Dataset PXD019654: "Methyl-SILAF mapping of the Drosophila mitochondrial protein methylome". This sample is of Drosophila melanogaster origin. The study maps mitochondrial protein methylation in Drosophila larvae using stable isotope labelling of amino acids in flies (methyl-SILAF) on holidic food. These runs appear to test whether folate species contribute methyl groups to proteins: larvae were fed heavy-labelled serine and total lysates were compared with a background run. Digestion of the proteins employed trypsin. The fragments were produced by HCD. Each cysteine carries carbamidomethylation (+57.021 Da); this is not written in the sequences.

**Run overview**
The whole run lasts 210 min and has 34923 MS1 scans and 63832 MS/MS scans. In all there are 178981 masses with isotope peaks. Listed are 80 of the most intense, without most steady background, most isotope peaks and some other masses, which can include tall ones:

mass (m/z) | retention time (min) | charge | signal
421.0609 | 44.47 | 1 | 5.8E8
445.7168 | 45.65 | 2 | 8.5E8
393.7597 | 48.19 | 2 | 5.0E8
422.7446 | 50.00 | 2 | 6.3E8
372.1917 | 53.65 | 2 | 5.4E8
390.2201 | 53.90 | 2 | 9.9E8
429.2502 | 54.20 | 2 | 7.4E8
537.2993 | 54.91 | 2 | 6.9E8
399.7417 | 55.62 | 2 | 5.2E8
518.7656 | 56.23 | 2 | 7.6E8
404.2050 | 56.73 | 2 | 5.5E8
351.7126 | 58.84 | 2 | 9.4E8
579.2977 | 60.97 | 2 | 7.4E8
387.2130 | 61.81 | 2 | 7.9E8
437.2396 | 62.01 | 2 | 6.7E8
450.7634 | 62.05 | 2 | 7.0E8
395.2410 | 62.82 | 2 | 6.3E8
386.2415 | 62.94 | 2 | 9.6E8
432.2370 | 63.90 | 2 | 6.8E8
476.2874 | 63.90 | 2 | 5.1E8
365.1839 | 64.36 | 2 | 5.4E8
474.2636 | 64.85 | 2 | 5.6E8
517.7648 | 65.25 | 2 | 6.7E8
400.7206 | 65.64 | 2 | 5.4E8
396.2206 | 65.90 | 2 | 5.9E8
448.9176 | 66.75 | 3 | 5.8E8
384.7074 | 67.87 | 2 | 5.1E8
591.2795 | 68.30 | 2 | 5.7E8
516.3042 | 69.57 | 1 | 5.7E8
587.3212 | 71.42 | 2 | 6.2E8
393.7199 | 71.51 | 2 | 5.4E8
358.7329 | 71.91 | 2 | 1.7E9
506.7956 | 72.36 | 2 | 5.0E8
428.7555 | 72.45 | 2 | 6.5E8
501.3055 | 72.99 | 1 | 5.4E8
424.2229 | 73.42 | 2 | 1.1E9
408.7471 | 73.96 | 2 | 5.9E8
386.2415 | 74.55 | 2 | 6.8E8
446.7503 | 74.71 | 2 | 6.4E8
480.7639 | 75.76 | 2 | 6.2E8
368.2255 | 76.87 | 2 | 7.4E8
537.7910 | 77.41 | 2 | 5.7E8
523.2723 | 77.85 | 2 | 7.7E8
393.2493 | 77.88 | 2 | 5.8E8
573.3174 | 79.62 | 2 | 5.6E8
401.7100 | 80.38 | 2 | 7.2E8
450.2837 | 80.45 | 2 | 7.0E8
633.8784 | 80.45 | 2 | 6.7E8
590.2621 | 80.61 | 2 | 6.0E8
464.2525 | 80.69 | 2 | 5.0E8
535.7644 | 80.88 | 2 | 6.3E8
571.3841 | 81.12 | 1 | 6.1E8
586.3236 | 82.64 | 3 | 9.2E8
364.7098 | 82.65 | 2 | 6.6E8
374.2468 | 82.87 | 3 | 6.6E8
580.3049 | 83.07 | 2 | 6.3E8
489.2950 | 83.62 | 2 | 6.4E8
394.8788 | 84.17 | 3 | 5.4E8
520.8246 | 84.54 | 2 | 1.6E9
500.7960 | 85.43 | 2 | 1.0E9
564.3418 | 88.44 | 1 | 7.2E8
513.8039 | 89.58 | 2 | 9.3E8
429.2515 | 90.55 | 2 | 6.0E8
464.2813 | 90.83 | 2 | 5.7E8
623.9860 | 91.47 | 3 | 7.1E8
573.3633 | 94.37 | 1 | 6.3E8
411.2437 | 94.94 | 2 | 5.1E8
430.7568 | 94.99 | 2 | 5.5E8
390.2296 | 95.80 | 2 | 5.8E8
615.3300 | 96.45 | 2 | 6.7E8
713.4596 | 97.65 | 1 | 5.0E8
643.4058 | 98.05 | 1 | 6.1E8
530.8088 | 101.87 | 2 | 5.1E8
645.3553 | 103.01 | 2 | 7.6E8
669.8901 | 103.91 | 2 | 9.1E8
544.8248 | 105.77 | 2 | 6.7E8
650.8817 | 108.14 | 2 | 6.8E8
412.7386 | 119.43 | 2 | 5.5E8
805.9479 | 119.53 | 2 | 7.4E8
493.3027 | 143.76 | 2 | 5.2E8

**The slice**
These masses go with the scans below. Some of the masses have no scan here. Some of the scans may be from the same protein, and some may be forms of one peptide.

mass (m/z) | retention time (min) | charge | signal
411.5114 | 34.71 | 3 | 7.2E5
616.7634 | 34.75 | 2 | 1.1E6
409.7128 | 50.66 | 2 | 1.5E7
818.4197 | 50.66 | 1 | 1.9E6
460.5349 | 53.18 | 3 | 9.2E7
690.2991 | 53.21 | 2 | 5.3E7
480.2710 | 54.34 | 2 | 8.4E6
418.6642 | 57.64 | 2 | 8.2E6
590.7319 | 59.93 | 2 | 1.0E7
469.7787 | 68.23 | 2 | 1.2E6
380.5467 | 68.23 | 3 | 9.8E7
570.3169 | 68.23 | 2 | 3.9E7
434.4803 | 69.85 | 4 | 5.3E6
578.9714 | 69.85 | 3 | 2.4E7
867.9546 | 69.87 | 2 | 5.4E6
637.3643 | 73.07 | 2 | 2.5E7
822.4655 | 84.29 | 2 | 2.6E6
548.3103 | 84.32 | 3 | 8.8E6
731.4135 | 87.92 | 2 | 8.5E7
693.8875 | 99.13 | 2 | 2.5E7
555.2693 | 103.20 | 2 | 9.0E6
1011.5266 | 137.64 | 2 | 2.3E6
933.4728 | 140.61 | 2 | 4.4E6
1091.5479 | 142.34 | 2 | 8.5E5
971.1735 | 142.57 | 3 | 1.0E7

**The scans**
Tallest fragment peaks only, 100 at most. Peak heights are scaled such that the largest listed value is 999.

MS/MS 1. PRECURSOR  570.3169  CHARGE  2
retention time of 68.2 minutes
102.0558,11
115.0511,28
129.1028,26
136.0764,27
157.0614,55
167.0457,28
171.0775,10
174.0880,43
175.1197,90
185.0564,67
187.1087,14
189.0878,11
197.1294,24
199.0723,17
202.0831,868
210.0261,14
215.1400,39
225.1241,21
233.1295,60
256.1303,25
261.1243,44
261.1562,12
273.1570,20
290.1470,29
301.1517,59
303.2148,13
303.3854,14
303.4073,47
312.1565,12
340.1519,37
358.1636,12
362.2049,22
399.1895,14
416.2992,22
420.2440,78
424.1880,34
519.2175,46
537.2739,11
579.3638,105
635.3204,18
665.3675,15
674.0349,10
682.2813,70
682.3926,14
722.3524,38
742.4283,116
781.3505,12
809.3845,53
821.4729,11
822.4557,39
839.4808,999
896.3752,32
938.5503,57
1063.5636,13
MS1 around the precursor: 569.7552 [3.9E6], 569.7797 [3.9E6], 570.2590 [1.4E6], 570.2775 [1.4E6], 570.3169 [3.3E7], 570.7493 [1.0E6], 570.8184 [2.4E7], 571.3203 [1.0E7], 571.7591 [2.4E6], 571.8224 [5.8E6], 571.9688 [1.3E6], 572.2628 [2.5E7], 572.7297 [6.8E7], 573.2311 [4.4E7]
Hits:
1. SNVPYYLKR | very high
Protein: Acetyl-CoA acetyltransferase 1, isoform A (Acat1, Q9W3N9)
Peak assignments:
ion	m/z
y1	175.1197
y2	303.2148
y3	416.2992
y4	579.3638
y5	742.4283
y6	839.4808
y6^2	420.2440
y7	938.5503
b2	202.0831
b3	301.1517
y6-NH3	822.4557
b2-NH3	185.0564
a2	174.0880
a3	273.1570
int(VP)	197.1294
int(PY-CO)	233.1295
int(PY)	261.1243
int(PYY)	424.1880
int(PYYL)	537.2739
int(PYYLK)	665.3675
imm. Y	136.0764

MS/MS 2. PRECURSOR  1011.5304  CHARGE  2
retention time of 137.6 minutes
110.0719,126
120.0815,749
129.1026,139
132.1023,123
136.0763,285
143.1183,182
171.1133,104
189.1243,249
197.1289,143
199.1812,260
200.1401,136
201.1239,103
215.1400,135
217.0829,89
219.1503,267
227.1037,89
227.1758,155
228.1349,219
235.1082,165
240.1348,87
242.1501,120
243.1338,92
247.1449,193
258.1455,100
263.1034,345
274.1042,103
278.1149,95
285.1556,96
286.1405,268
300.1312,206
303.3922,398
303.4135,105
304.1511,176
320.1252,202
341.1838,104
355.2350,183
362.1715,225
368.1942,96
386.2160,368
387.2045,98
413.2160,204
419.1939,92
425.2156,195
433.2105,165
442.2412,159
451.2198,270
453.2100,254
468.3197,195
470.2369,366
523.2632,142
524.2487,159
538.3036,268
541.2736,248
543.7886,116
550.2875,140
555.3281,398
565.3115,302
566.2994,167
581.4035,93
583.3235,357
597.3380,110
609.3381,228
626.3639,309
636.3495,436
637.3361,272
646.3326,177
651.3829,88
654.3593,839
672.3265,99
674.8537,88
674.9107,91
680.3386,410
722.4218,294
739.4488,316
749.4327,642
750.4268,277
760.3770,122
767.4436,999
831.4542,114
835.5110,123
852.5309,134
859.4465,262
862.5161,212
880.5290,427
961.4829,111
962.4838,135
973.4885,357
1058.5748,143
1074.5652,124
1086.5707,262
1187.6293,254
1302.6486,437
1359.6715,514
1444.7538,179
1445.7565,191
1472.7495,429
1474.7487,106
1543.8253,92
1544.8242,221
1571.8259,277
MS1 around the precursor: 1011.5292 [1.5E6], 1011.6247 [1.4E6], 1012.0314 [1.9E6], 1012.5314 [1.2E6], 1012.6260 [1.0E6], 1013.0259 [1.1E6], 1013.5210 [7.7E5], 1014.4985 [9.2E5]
Hits:
1. RGATPYGGVNLTDGIVFDGL | high
Protein: Acetyl-CoA acetyltransferase 1, isoform A (Acat1, Q9W3N9)
Peak assignments:
ion	m/z
y1	132.1023
y2	189.1243
y3	304.1511
y4	451.2198
y5	550.2875
b4	386.2160
b6	646.3326
b8	760.3770
b9	859.4465
b10	973.4885
b11	1086.5707
b11^2	543.7886
b12	1187.6293
b13	1302.6486
b14	1359.6715
b14^2	680.3386
b15	1472.7495
b16	1571.8259
y2-H2O	171.1133
y3-H2O	286.1405
y4-H2O	433.2105
a9	831.4542
a11	1058.5748
a15	1444.7538
a16	1543.8253
int(TDG)	274.1042
int(YGG)	278.1149
int(FDG)	320.1252
int(TPY)	362.1715
int(TPYG)	419.1939
imm. F	120.0815
imm. Y	136.0763
a15 iso1	1445.7565

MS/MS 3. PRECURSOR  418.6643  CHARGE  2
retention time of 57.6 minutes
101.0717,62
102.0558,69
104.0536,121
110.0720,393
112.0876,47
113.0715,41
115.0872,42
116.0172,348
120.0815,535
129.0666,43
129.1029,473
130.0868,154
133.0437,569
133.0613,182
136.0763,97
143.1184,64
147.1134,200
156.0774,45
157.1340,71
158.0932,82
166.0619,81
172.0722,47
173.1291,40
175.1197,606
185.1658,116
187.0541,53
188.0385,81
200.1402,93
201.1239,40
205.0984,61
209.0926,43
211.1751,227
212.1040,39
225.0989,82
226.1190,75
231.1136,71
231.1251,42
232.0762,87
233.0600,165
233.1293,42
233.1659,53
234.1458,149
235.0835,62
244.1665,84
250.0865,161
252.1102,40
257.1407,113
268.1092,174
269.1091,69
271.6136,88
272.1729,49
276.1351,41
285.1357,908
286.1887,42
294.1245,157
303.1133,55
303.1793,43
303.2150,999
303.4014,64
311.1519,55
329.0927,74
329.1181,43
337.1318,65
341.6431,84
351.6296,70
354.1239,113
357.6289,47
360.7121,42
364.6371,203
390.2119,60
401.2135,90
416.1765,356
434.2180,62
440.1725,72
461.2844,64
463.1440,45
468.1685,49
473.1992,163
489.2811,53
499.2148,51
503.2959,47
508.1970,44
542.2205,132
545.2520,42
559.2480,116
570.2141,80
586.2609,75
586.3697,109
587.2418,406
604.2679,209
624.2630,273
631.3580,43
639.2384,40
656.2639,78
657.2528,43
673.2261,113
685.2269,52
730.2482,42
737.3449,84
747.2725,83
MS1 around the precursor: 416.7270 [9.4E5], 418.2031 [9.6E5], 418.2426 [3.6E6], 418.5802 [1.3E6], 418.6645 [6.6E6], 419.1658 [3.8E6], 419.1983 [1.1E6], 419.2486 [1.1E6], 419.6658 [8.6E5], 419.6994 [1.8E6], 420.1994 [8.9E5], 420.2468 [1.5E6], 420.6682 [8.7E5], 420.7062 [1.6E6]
Hits:
1. FHMGNCA | high
Protein: Acetyl-CoA acetyltransferase 1, isoform A (Acat1, Q9W3N9)
Peak assignments:
ion	m/z
y2	250.0865
b2	285.1357
b3	416.1765
b4	473.1992
b5	587.2418
b5^2	294.1245
b6	747.2725
y2-H2O	232.0762
b5-NH3	570.2141
b6-NH3	730.2482
a2	257.1407
a5	559.2480
int(MGN)	303.1133
int(HMGN)	440.1725
int(MGNC)	463.1440
imm. M	104.0536
imm. H	110.0720
imm. F	120.0815
imm. C(cam)	133.0437

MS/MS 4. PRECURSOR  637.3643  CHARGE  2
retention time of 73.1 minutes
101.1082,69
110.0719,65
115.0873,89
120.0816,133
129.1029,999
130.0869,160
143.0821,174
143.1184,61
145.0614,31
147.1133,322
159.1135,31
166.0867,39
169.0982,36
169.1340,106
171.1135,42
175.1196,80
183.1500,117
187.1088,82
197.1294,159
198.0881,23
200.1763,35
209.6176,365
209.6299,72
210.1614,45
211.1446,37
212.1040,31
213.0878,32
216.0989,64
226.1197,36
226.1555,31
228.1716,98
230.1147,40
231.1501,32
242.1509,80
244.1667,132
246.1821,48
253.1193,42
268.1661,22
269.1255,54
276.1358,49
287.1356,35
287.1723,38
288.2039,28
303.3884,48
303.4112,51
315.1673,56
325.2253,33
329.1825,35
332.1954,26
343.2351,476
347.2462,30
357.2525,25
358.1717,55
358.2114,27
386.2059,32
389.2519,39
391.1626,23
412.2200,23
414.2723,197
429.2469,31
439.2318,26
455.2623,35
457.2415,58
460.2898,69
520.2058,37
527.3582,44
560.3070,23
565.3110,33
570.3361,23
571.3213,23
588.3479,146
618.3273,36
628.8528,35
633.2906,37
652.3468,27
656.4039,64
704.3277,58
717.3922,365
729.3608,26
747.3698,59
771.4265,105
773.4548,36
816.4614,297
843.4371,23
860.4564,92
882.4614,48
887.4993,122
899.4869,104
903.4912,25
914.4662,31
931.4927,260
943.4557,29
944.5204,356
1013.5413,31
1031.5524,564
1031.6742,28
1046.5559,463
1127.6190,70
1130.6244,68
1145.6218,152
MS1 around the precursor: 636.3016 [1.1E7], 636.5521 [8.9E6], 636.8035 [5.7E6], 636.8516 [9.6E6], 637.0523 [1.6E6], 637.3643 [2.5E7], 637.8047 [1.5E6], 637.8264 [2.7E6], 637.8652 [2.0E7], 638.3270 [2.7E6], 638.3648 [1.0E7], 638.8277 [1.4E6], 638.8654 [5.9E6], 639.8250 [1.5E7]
Hits:
1. KVFQDEIAPVK | very high
Protein: Acetyl-CoA acetyltransferase 1, isoform A (Acat1, Q9W3N9)
Peak assignments:
ion	m/z
y1	147.1133
y2	246.1821
y3	343.2351
y4	414.2723
y5	527.3582
y6	656.4039
y7	771.4265
y8	899.4869
y9	1046.5559
y10	1145.6218
b2	228.1716
b5	618.3273
b6	747.3698
b7	860.4564
b8	931.4927
b10	1127.6190
y1-H2O	129.1029
y1-NH3	130.0869
y3-H2O	325.2253
y8-NH3	882.4614
b2-H2O	210.1614
b2-NH3	211.1446
b3-NH3	358.2114
b6-H2O	729.3608
b8-NH3	914.4662
b8-H2O^2	457.2415
a1	101.1082
a2	200.1763
a3	347.2462
a8	903.4912
p-NH3^2	628.8528
int(APV)	268.1661
int(FQD)	391.1626
int(FQDE)	520.2058
imm. F	120.0816

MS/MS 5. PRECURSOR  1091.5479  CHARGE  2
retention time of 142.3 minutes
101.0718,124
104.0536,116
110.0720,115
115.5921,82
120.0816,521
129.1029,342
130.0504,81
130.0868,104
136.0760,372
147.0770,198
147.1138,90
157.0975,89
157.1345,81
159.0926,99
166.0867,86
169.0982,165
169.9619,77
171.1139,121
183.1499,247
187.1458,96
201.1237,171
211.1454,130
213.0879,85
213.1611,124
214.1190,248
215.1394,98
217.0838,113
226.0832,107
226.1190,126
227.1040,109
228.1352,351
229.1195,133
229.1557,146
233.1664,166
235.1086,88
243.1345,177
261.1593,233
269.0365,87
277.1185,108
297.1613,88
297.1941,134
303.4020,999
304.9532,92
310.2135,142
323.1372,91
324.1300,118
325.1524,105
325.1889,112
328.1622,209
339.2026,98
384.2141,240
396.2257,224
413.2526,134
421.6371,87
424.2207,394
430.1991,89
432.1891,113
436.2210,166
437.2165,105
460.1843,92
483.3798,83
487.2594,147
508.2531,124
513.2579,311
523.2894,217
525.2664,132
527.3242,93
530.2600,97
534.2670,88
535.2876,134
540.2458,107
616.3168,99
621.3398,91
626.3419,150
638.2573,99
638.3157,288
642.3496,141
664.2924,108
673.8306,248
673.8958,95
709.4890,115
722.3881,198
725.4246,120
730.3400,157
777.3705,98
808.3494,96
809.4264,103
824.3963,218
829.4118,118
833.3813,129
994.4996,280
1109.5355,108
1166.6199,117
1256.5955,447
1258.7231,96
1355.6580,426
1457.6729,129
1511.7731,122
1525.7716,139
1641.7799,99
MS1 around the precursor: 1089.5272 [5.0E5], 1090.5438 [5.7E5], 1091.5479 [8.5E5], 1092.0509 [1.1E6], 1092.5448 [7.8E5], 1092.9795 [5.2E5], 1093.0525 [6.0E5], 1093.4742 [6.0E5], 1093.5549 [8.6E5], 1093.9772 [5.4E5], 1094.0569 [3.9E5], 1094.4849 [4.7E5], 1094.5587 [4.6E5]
Hits:
1. GGVNLTDGIVFDGLWDVYNK | very high
Protein: Acetyl-CoA acetyltransferase 1, isoform A (Acat1, Q9W3N9)
Peak assignments:
ion	m/z
y1	147.1138
y2	261.1593
y3	424.2207
y4	523.2894
y5	638.3157
y6	824.3963
y8	994.4996
y9	1109.5355
y10	1256.5955
y11	1355.6580
y13	1525.7716
b3	214.1190
b4	328.1622
y1-H2O	129.1029
y1-NH3	130.0868
b6-NH3	525.2664
b9-H2O	809.4264
b16-H2O	1641.7799
imm. F	120.0816
imm. Y	136.0760
imm. W	159.0926

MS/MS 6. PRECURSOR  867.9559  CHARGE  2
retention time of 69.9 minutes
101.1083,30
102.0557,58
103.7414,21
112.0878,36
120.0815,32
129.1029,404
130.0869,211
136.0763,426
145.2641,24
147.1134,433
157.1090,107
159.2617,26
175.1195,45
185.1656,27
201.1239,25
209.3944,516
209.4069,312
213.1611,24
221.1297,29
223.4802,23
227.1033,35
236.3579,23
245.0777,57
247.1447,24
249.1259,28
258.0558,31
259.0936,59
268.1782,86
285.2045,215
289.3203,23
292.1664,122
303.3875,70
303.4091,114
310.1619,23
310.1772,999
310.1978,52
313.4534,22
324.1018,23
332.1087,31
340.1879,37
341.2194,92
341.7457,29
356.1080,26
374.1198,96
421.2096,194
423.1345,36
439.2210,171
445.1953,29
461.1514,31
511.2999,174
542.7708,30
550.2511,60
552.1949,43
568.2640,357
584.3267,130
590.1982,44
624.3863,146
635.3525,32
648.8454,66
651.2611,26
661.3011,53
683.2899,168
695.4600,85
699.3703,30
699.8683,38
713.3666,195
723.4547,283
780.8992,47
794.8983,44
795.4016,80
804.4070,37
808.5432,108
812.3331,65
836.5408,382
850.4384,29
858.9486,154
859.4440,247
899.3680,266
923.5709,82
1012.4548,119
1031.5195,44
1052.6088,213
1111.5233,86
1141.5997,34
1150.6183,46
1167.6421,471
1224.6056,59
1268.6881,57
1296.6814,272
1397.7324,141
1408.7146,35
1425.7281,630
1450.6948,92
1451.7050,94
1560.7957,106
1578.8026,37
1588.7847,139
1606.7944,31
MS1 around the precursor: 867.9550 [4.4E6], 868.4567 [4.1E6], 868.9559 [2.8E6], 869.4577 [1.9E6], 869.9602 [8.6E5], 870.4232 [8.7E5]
Hits:
1. RKPEIVISEDEEYK | very high
Protein: Acetyl-CoA acetyltransferase 1, isoform A (Acat1, Q9W3N9)
Peak assignments:
ion	m/z
y1	147.1134
y2	310.1772
y3	439.2210
y4	568.2640
y5	683.2899
y6	812.3331
y7	899.3680
y8	1012.4548
y9	1111.5233
y10	1224.6056
y12	1450.6948
y13	1578.8026
b2	285.2045
b4	511.2999
b5	624.3863
b6	723.4547
b7	836.5408
b8	923.5709
b9	1052.6088
b10	1167.6421
b10^2	584.3267
b11	1296.6814
b11^2	648.8454
b12	1425.7281
b12^2	713.3666
b13	1588.7847
b13^2	794.8983
y1-H2O	129.1029
y1-NH3	130.0869
y2-H2O	292.1664
y3-H2O	421.2096
y4-H2O	550.2511
y13-H2O	1560.7957
y13-H2O^2	780.8992
b2-NH3	268.1782
b10-NH3	1150.6183
b12-NH3	1408.7146
a6	695.4600
a7	808.5432
a11	1268.6881
a12	1397.7324
p-H2O^2	858.9486
p-NH3^2	859.4440
int(IV-CO)	185.1656
int(IS)	201.1239
int(IV)	213.1611
int(PE)	227.1033
int(ED)	245.0777
int(EE)	259.0936
int(SED)	332.1087
int(PEI)	340.1879
int(EDE-H2O)	356.1080
int(EDE)	374.1198
int(ISED)	445.1953
int(SEDE)	461.1514
imm. K	101.1083
imm. E	102.0557
imm. R-NH3	112.0878
imm. Y	136.0763
b13^2 iso1	795.4016
y12 iso1	1451.7050

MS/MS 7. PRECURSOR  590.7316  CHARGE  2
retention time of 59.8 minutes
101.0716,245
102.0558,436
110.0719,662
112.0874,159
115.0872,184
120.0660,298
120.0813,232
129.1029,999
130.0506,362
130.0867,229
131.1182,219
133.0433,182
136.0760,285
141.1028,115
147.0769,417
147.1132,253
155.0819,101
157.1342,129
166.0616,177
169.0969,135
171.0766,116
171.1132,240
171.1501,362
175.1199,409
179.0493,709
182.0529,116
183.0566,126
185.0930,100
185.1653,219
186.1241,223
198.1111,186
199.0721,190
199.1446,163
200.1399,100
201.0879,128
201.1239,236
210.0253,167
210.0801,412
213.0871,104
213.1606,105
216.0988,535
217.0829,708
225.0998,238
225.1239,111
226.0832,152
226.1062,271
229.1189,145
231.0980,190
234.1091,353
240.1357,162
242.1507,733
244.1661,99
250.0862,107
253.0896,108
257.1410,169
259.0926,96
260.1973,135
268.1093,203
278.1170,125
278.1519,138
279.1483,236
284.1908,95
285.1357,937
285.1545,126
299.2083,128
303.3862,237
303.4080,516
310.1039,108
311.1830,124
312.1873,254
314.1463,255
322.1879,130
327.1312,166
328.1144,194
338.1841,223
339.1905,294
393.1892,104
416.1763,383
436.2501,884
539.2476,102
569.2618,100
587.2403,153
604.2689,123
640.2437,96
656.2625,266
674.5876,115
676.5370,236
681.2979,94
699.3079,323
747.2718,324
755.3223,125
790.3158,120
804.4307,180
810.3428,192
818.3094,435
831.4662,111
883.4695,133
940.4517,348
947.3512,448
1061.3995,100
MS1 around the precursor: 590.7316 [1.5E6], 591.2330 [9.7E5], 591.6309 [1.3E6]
Compared with scan 3, this peptide measures about 344.13 Da heavier. Recurring here: that scan's b2, b3, b5 and b6.
Hits:
1. FHMGNCAENT | very high
Protein: Acetyl-CoA acetyltransferase 1, isoform A (Acat1, Q9W3N9)
Peak assignments:
ion	m/z
y1	120.0660
y2	234.1091
b2	285.1357
b3	416.1763
b5	587.2403
b6	747.2718
b7	818.3094
b8	947.3512
b9	1061.3995
y1-H2O	102.0558
y2-H2O	216.0988
y2-NH3	217.0829
a2	257.1410
a7	790.3158
imm. H	110.0719
imm. F	120.0813
imm. C(cam)	133.0433

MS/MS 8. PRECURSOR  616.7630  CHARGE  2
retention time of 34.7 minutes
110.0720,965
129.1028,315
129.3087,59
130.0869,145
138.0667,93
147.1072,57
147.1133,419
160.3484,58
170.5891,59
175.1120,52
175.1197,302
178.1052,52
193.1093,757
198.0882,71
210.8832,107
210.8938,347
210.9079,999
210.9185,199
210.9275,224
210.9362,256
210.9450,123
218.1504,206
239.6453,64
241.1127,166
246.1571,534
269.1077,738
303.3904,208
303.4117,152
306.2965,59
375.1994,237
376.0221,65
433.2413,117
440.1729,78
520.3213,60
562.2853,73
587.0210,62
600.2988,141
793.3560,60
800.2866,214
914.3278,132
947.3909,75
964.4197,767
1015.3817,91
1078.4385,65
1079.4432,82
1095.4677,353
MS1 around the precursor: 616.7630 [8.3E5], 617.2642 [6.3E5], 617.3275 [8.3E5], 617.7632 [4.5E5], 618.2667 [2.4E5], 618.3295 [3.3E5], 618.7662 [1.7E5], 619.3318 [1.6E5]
Hits:
1. HMGNCAENTAK | very high
Protein: Acetyl-CoA acetyltransferase 1, isoform A (Acat1, Q9W3N9)
Peak assignments:
ion	m/z
y1	147.1133
y2	218.1504
y4	433.2413
y5	562.2853
y7	793.3560
y9	964.4197
y10	1095.4677
b2	269.1077
b4	440.1729
b7	800.2866
b8	914.3278
b9	1015.3817
y1-H2O	129.1028
y1-NH3	130.0869
y9-NH3	947.3909
y10-NH3	1078.4385
a2	241.1127
imm. H	110.0720
y10-NH3 iso1	1079.4432

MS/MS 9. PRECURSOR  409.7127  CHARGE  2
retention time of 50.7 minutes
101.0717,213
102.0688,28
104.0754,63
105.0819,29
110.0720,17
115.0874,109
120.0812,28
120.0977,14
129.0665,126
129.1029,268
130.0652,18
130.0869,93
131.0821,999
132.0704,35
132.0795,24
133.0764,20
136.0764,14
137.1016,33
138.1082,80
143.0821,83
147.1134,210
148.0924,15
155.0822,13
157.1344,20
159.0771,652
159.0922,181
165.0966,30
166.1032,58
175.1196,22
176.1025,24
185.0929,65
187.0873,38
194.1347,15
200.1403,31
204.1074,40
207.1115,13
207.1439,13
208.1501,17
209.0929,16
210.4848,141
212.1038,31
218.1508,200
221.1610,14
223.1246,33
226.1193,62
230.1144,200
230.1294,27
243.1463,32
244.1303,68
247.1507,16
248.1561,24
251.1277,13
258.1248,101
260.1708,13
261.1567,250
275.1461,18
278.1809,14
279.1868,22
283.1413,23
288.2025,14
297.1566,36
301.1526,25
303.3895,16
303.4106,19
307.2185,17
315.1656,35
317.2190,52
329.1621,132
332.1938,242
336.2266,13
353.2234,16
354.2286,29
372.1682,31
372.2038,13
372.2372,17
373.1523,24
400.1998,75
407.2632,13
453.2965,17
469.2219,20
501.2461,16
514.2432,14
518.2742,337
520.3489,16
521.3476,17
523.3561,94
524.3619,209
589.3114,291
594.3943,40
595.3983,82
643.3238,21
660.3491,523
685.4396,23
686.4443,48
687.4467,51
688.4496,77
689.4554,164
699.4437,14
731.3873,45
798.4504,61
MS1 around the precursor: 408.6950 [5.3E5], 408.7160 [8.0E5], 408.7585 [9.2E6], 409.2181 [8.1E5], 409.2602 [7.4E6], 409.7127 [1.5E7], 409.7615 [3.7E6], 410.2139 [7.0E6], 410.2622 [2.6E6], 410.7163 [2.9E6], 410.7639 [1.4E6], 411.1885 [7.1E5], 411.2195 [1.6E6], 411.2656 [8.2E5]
Hits:
1. SAAAWANK | very high
Protein: Acetyl-CoA acetyltransferase 1, isoform A (Acat1, Q9W3N9)
Peak assignments:
ion	m/z
y1	147.1134
y2	261.1567
y3	332.1938
y4	518.2742
y5	589.3114
y6	660.3491
y7	731.3873
b2	159.0771
b3	230.1144
b4	301.1526
y1-H2O	129.1029
y1-NH3	130.0869
y2-H2O	243.1463
y2-NH3	244.1303
y3-NH3	315.1656
y4-NH3	501.2461
y4-NH3^2	251.1277
y6-NH3	643.3238
b3-H2O	212.1038
b4-H2O	283.1413
b5-H2O	469.2219
a2	131.0821
int(AA-CO)	115.0874
int(AA)	143.0821
int(AW-CO)	230.1294
int(AW)	258.1248
int(AAW)	329.1621
int(WAN)	372.1682
int(AAAW)	400.1998
imm. W	159.0922

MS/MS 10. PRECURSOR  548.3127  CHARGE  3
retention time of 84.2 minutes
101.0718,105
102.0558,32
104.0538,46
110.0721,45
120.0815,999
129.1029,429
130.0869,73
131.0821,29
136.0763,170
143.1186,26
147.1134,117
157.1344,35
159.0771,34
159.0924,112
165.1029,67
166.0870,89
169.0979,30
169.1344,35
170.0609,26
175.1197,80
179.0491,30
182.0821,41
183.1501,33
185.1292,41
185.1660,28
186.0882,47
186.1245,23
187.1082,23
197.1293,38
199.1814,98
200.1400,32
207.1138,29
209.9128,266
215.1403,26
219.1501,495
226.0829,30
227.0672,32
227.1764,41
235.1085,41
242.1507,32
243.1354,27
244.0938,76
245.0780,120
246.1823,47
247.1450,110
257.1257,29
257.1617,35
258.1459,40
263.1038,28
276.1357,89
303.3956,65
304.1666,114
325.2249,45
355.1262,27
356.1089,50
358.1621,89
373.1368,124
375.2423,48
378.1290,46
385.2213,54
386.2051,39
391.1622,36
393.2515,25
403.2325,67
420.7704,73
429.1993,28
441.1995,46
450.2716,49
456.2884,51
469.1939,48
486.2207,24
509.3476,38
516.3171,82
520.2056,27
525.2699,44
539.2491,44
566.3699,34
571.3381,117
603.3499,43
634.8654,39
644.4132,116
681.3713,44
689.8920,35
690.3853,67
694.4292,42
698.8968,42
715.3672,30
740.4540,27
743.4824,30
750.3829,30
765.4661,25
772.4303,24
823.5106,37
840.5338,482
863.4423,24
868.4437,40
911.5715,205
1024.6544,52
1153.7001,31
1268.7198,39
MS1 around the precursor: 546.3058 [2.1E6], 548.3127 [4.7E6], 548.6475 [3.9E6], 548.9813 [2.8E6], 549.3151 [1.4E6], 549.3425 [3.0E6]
Hits:
1. VFQDEIAPVKIQQK | very high
Protein: Acetyl-CoA acetyltransferase 1, isoform A (Acat1, Q9W3N9)
Peak assignments:
ion	m/z
y1	147.1134
y3	403.2325
y4	516.3171
y5	644.4132
y6	743.4824
y7	840.5338
y7^2	420.7704
y8	911.5715
y8^2	456.2884
y9	1024.6544
y10	1153.7001
y11	1268.7198
y11^2	634.8654
y12^2	698.8968
y13^2	772.4303
b2	247.1450
y1-H2O	129.1029
y1-NH3	130.0869
y2-H2O	257.1617
y2-NH3	258.1459
y3-H2O	385.2213
y3-NH3	386.2051
y7-NH3	823.5106
y12-H2O^2	689.8920
y12-NH3^2	690.3853
a2	219.1501
int(IA-CO)	157.1344
int(AP)	169.0979
int(PV-CO)	169.1344
int(IA)	185.1292
int(PV)	197.1293
int(EI-CO)	215.1403
int(DE-H2O)	227.0672
int(IQ)	242.1507
int(EI)	243.1354
int(QD)	244.0938
int(DE)	245.0780
int(QQ)	257.1257
int(FQ)	276.1357
int(PVK)	325.2249
int(QDE-H2O)	355.1262
int(DEI)	358.1621
int(QDE)	373.1368
int(FQD)	391.1622
int(DEIA)	429.1993
int(QDEI)	486.2207
int(FQDE)	520.2056
int(PVKIQ)	566.3699
int(PVKIQQ)	694.4292
imm. Q	101.0718
imm. E	102.0558
imm. F	120.0815

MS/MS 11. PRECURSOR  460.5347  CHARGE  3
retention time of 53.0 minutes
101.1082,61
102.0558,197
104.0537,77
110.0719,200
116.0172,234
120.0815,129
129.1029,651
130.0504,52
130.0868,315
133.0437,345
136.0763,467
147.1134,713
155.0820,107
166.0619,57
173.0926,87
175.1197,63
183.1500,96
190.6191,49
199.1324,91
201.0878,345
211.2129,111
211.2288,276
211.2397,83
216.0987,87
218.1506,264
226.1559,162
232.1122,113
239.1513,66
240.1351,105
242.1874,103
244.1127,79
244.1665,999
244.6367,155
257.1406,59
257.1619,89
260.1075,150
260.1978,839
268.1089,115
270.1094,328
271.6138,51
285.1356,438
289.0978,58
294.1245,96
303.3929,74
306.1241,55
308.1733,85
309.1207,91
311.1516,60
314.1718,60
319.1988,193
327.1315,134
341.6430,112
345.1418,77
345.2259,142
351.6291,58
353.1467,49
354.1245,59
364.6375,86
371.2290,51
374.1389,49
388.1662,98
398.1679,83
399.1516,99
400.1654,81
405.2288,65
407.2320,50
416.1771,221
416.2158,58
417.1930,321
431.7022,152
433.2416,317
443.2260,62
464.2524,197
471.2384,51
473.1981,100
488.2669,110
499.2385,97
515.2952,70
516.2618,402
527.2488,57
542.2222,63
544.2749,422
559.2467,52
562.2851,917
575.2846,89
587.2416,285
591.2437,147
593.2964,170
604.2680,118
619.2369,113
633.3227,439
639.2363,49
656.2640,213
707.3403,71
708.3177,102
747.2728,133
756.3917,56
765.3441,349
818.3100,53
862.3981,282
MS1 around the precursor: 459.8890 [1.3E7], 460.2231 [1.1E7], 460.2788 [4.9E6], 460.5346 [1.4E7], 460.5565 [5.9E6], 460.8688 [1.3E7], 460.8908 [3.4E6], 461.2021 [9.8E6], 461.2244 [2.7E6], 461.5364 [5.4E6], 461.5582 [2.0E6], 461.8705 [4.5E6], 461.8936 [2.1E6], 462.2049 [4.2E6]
Against scan 8, the neutral mass is about 147.07 Da heavier. Recurring here: that scan's y1, y2, y4 and y5. Shifted by that mass: that scan's b2 to 416.1771 (b3 here), b4 to 587.2416 (b5 here).
Hits:
1. FHMGNCAENTAK | very high
Protein: Acetyl-CoA acetyltransferase 1, isoform A (Acat1, Q9W3N9)
Peak assignments:
ion	m/z
y1	147.1134
y2	218.1506
y3	319.1988
y4	433.2416
y5	562.2851
y6	633.3227
b2	285.1356
b3	416.1771
b4	473.1981
b5	587.2416
b5^2	294.1245
b6	747.2728
b6^2	374.1389
b7	818.3100
y1-H2O	129.1029
y1-NH3	130.0868
y4-NH3	416.2158
y5-H2O	544.2749
b3-H2O	398.1679
a2	257.1406
a5	559.2467
int(ENT-H2O)	327.1315
int(ENT)	345.1418
imm. K	101.1082
imm. E	102.0558
imm. M	104.0537
imm. H	110.0719
imm. F	120.0815
imm. C(cam)	133.0437
Apparently also in the isolation window: KQCVPGDEGYPK (3+), giving y2 244.1665, b2 257.1619, y3 407.2320, b3 417.1930, y4 464.2524, b4 516.2618, y5 593.2964, y6 708.3177, y7 765.3441, y8 862.3981

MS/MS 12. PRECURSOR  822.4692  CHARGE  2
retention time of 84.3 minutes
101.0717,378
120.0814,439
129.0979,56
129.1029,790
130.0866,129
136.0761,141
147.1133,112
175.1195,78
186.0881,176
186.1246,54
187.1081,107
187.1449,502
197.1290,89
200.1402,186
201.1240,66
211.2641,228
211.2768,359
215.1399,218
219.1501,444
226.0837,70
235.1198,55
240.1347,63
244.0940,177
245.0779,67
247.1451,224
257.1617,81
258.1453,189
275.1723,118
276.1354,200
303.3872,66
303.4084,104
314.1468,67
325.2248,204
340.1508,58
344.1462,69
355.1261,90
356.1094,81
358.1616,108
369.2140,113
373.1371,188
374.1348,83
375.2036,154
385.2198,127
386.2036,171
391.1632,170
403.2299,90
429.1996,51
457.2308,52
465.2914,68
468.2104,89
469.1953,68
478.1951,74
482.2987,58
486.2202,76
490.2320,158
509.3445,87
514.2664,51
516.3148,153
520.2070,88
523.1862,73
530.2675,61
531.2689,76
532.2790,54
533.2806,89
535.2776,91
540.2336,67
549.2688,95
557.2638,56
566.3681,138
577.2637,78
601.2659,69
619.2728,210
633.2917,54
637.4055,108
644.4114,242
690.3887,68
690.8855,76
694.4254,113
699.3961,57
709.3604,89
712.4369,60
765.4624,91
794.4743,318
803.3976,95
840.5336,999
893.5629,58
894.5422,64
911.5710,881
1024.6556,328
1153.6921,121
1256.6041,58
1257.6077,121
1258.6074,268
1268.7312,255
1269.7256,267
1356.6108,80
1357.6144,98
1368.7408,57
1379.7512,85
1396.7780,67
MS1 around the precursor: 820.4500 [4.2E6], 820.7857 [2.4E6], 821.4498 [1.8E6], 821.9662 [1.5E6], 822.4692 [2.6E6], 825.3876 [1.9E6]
Hits:
1. VFQDEIAPVKIQQK with an M+1 precursor | very high
Protein: Acetyl-CoA acetyltransferase 1, isoform A (Acat1, Q9W3N9)
Peak assignments:
ion	m/z
y1	147.1133
y2	275.1723
y3	403.2299
y4	516.3148
y5	644.4114
y7	840.5336
y8	911.5710
y9	1024.6556
y10	1153.6921
y11	1268.7312
y12	1396.7780
b2	247.1451
b3	375.2036
b4	490.2320
b5	619.2728
b7	803.3976
y1-H2O	129.1029
y1-NH3	130.0866
y2-H2O	257.1617
y2-NH3	258.1453
y3-H2O	385.2198
y3-NH3	386.2036
y8-NH3	894.5422
y12-NH3	1379.7512
y12-NH3^2	690.3887
b5-H2O	601.2659
a2	219.1501
int(PVK)	325.2248
int(DEI-H2O)	340.1508
int(QDE-H2O)	355.1261
int(DEI)	358.1616
int(QDE)	373.1371
int(FQD)	391.1632
int(DEIA)	429.1996
int(QDEI)	486.2202
int(FQDE)	520.2070
int(PVKIQ)	566.3681
int(PVKIQQ)	694.4254
imm. Q	101.0717
imm. F	120.0814
y12-NH3^2 iso1	690.8855
y11 iso1	1269.7256

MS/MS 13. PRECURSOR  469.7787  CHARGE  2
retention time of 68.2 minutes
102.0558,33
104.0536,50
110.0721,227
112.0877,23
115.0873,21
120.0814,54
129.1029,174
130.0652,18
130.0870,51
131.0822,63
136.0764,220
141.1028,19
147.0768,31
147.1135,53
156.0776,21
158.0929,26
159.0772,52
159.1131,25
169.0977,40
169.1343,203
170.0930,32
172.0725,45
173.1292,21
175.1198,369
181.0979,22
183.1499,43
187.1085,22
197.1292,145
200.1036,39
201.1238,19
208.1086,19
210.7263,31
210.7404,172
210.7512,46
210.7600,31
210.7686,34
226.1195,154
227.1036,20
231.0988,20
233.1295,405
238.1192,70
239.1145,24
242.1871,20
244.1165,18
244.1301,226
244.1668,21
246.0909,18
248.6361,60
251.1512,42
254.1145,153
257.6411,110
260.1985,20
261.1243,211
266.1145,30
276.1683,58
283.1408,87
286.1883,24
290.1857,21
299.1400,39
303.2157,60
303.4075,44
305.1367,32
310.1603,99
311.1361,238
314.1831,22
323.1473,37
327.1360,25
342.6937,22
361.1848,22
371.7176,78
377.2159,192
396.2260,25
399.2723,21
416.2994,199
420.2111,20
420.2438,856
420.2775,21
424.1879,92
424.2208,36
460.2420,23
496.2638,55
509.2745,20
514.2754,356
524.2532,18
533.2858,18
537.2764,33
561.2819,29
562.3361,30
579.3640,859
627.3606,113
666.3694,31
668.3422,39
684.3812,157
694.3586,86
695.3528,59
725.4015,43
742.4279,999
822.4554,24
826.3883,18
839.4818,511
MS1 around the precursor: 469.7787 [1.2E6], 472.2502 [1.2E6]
Relative to scan 1, this peptide measures about 201.08 Da lighter. The peaks in common include scan 1's y1, y2, y3, y4, y5, y6 and y6^2.
Hits:
1. VPYYLKR | very high
Protein: Acetyl-CoA acetyltransferase 1, isoform A (Acat1, Q9W3N9)
Peak assignments:
ion	m/z
y1	175.1198
y2	303.2157
y3	416.2994
y4	579.3640
y4^2	290.1857
y5	742.4279
y5^2	371.7176
y6	839.4818
y6^2	420.2438
b2	197.1292
y1-NH3	158.0929
y2-NH3	286.1883
y3-NH3	399.2723
y4-NH3	562.3361
y5-NH3	725.4015
y6-NH3	822.4554
a2	169.1343
int(PY-CO)	233.1295
int(LK)	242.1871
int(PY)	261.1243
int(YY-CO)	299.1400
int(YY)	327.1360
int(PYY)	424.1879
int(PYYL)	537.2764
imm. R-NH3	112.0877
imm. Y	136.0764

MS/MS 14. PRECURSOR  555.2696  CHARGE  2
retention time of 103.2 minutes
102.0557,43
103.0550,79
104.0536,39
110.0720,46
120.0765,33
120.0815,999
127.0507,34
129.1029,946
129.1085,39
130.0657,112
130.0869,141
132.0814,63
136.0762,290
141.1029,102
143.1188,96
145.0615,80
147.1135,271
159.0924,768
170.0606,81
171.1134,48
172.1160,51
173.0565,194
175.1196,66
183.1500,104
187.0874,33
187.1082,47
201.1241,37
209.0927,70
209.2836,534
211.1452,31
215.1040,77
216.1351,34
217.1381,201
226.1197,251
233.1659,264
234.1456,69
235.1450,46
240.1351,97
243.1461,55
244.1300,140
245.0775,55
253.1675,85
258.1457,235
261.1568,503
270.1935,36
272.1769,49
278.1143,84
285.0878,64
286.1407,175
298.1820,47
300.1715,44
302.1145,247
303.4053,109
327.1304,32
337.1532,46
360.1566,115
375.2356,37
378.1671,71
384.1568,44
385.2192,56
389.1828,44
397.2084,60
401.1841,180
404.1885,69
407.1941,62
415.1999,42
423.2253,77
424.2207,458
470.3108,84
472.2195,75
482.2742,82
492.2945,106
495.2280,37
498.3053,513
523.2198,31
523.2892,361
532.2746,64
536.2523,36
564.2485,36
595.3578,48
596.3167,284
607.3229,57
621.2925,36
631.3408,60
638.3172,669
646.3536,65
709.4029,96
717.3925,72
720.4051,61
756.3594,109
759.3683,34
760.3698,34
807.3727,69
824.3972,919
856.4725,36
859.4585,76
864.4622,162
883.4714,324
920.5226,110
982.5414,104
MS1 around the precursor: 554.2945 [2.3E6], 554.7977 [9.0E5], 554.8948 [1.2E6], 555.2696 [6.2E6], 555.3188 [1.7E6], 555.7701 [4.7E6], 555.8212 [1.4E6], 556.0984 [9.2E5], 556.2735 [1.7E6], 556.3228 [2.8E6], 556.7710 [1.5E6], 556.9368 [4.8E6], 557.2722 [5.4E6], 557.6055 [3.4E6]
Compared with scan 5, the neutral mass is about 1072.56 Da lighter. Shared peaks include that scan's y1, y2, y3, y4, y5 and y6.
Hits:
1. DGLWDVYNK | very high
Protein: Acetyl-CoA acetyltransferase 1, isoform A (Acat1, Q9W3N9)
Peak assignments:
ion	m/z
y1	147.1135
y2	261.1568
y3	424.2207
y4	523.2892
y5	638.3172
y6	824.3972
b2	173.0565
b3	286.1407
b4	472.2195
y1-H2O	129.1029
y1-NH3	130.0869
y2-H2O	243.1461
y2-NH3	244.1300
y3-NH3	407.1941
y5-NH3	621.2925
y6-NH3	807.3727
y6-NH3^2	404.1885
a2	145.0615
a3	258.1457
int(DVY)	378.1671
int(WDV)	401.1841
int(LWD)	415.1999
int(WDVY)	564.2485
imm. Y	136.0762
imm. W	159.0924

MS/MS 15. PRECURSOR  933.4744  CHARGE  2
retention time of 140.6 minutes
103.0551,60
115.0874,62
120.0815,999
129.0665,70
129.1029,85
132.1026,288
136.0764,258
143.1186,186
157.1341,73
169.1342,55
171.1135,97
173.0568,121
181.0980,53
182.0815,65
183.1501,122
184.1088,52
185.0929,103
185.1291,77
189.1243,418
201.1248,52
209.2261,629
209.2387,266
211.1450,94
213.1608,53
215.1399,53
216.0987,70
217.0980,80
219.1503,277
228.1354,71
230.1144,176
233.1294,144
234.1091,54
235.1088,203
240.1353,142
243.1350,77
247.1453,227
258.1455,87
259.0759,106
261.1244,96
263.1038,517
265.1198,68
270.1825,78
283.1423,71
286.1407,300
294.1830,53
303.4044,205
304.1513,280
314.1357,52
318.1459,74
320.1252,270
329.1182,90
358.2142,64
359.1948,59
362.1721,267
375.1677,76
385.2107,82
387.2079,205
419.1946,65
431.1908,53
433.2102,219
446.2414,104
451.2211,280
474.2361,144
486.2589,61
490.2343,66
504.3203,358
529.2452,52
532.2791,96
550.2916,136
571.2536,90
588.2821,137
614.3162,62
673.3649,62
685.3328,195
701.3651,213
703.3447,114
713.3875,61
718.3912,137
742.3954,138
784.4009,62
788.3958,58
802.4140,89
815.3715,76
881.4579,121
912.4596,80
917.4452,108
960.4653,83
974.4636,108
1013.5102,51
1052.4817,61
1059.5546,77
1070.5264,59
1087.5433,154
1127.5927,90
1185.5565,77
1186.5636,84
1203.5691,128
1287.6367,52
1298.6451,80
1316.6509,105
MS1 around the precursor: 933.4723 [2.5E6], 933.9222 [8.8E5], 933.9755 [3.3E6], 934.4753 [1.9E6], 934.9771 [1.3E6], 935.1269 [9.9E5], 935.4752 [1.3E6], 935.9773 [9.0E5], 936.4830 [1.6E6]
Against scan 2, the neutral mass is about 156.11 Da lighter. Shared peaks include scan 2's y1, y2, y3, y4 and y5. Shifted by that mass: that scan's b9 to 703.3447 (b8 here), b14 to 1203.5691 (b13 here), b15 to 1316.6509 (b14 here).
Hits:
1. GATPYGGVNLTDGIVFDGL | very high
Protein: Acetyl-CoA acetyltransferase 1, isoform A (Acat1, Q9W3N9)
Peak assignments:
ion	m/z
y1	132.1026
y2	189.1243
y3	304.1513
y4	451.2211
y5	550.2916
b2	129.0665
b3	230.1144
b5	490.2343
b8	703.3447
b13	1203.5691
b14	1316.6509
y2-H2O	171.1135
y3-H2O	286.1407
y4-H2O	433.2102
y5-H2O	532.2791
b6-H2O	529.2452
b8-H2O	685.3328
b10-H2O	912.4596
b11-H2O	1013.5102
b13-H2O	1185.5565
b14-H2O	1298.6451
int(GIV)	270.1825
int(PYG)	318.1459
int(FDG)	320.1252
int(TPY)	362.1721
int(PYGG)	375.1677
int(DGIV)	385.2107
int(TPYG)	419.1946
int(PYGGV)	474.2361
int(PYGGVN)	588.2821
imm. F	120.0815
imm. Y	136.0764
b13-H2O iso1	1186.5636

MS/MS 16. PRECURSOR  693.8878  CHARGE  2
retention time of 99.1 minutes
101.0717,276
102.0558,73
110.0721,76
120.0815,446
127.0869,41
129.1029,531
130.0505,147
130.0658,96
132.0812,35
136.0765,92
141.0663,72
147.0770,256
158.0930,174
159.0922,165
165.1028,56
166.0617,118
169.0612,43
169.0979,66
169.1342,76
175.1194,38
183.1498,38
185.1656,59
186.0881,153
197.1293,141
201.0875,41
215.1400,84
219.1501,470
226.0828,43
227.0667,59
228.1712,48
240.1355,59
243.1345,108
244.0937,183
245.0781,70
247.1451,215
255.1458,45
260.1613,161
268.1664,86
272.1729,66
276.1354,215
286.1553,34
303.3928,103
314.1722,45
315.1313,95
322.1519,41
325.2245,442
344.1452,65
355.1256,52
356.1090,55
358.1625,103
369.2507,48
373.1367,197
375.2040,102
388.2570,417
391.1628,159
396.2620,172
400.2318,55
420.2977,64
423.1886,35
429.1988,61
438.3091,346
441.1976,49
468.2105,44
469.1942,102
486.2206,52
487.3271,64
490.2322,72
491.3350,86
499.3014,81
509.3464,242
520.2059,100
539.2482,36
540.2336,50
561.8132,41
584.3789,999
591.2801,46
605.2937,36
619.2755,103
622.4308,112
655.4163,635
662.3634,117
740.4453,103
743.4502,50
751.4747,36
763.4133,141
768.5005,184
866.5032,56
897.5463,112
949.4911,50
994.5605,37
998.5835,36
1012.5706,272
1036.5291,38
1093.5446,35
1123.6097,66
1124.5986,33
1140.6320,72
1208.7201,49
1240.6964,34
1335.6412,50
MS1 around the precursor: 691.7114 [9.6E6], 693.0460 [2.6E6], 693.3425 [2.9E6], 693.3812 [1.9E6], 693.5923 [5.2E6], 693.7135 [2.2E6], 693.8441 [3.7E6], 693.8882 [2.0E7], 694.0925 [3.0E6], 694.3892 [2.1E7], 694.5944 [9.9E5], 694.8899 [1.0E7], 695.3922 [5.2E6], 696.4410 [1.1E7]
Relative to scan 10, this peptide measures about 256.16 Da lighter. Recurring here: scan 10's b2. Moved by the same mass: that scan's y3 to 147.0770 (y1 here), y4 to 260.1613 (y2 here), y5 to 388.2570 (y3 here), y6 to 487.3271 (y4 here), y7 to 584.3789 (y5 here).
Hits:
1. VFQDEIAPVKIQ | very high
Protein: Acetyl-CoA acetyltransferase 1, isoform A (Acat1, Q9W3N9)
Peak assignments:
ion	m/z
y1	147.0770
y2	260.1613
y3	388.2570
y4	487.3271
y5	584.3789
y6	655.4163
y7	768.5005
y8	897.5463
y9	1012.5706
y10	1140.6320
b2	247.1451
b3	375.2040
b4	490.2322
b5	619.2755
b11	1240.6964
y1-NH3	130.0505
y2-NH3	243.1345
y7-NH3	751.4747
y9-H2O	994.5605
y10-NH3	1123.6097
y10-H2O^2	561.8132
a2	219.1501
a5	591.2801
int(AP)	169.0979
int(PV-CO)	169.1342
int(PV)	197.1293
int(DE-H2O)	227.0667
int(VK)	228.1712
int(QD)	244.0937
int(DE)	245.0781
int(APV)	268.1664
int(FQ)	276.1354
int(EIA)	314.1722
int(PVK)	325.2245
int(QDE-H2O)	355.1256
int(DEI)	358.1625
int(QDE)	373.1367
int(FQD)	391.1628
int(APVK)	396.2620
int(DEIA)	429.1988
int(PVKI)	438.3091
int(QDEI)	486.2206
int(FQDE)	520.2059
imm. Q	101.0717
imm. E	102.0558
imm. F	120.0815

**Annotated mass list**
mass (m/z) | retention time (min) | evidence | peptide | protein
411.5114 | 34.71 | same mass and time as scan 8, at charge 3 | HMGNCAENTAK | Acat1
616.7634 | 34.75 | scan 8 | HMGNCAENTAK | Acat1
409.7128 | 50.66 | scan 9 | SAAAWANK | Acat1
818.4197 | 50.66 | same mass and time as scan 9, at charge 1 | SAAAWANK | Acat1
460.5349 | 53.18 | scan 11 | FHMGNCAENTAK | Acat1
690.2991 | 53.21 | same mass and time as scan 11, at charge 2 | FHMGNCAENTAK | Acat1
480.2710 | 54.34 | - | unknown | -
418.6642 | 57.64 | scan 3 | FHMGNCA | Acat1
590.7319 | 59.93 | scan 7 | FHMGNCAENT | Acat1
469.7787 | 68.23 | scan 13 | VPYYLKR | Acat1
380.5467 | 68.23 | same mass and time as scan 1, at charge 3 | SNVPYYLKR | Acat1
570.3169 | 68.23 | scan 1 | SNVPYYLKR | Acat1
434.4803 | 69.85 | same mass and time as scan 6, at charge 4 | RKPEIVISEDEEYK | Acat1
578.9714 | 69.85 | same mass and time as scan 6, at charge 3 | RKPEIVISEDEEYK | Acat1
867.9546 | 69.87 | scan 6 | RKPEIVISEDEEYK | Acat1
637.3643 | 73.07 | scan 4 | KVFQDEIAPVK | Acat1
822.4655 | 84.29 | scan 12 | VFQDEIAPVKIQQK with an M+1 precursor | Acat1
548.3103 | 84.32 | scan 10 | VFQDEIAPVKIQQK | Acat1
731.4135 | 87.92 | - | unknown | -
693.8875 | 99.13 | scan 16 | VFQDEIAPVKIQ | Acat1
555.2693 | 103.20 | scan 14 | DGLWDVYNK | Acat1
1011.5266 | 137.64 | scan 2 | RGATPYGGVNLTDGIVFDGL | Acat1
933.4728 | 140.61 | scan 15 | GATPYGGVNLTDGIVFDGL | Acat1
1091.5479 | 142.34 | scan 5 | GGVNLTDGIVFDGLWDVYNK | Acat1
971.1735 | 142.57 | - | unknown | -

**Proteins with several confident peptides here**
- Scans 1, 2, 3, 4, 5, 6, 7, 8, 9, 10, 11, 12, 13, 14, 15 and 16: 15 peptides of Acetyl-CoA acetyltransferase 1, isoform A (Acat1, Q9W3N9). These scans cover residues 140-185 and 205-240 of its 410 residues.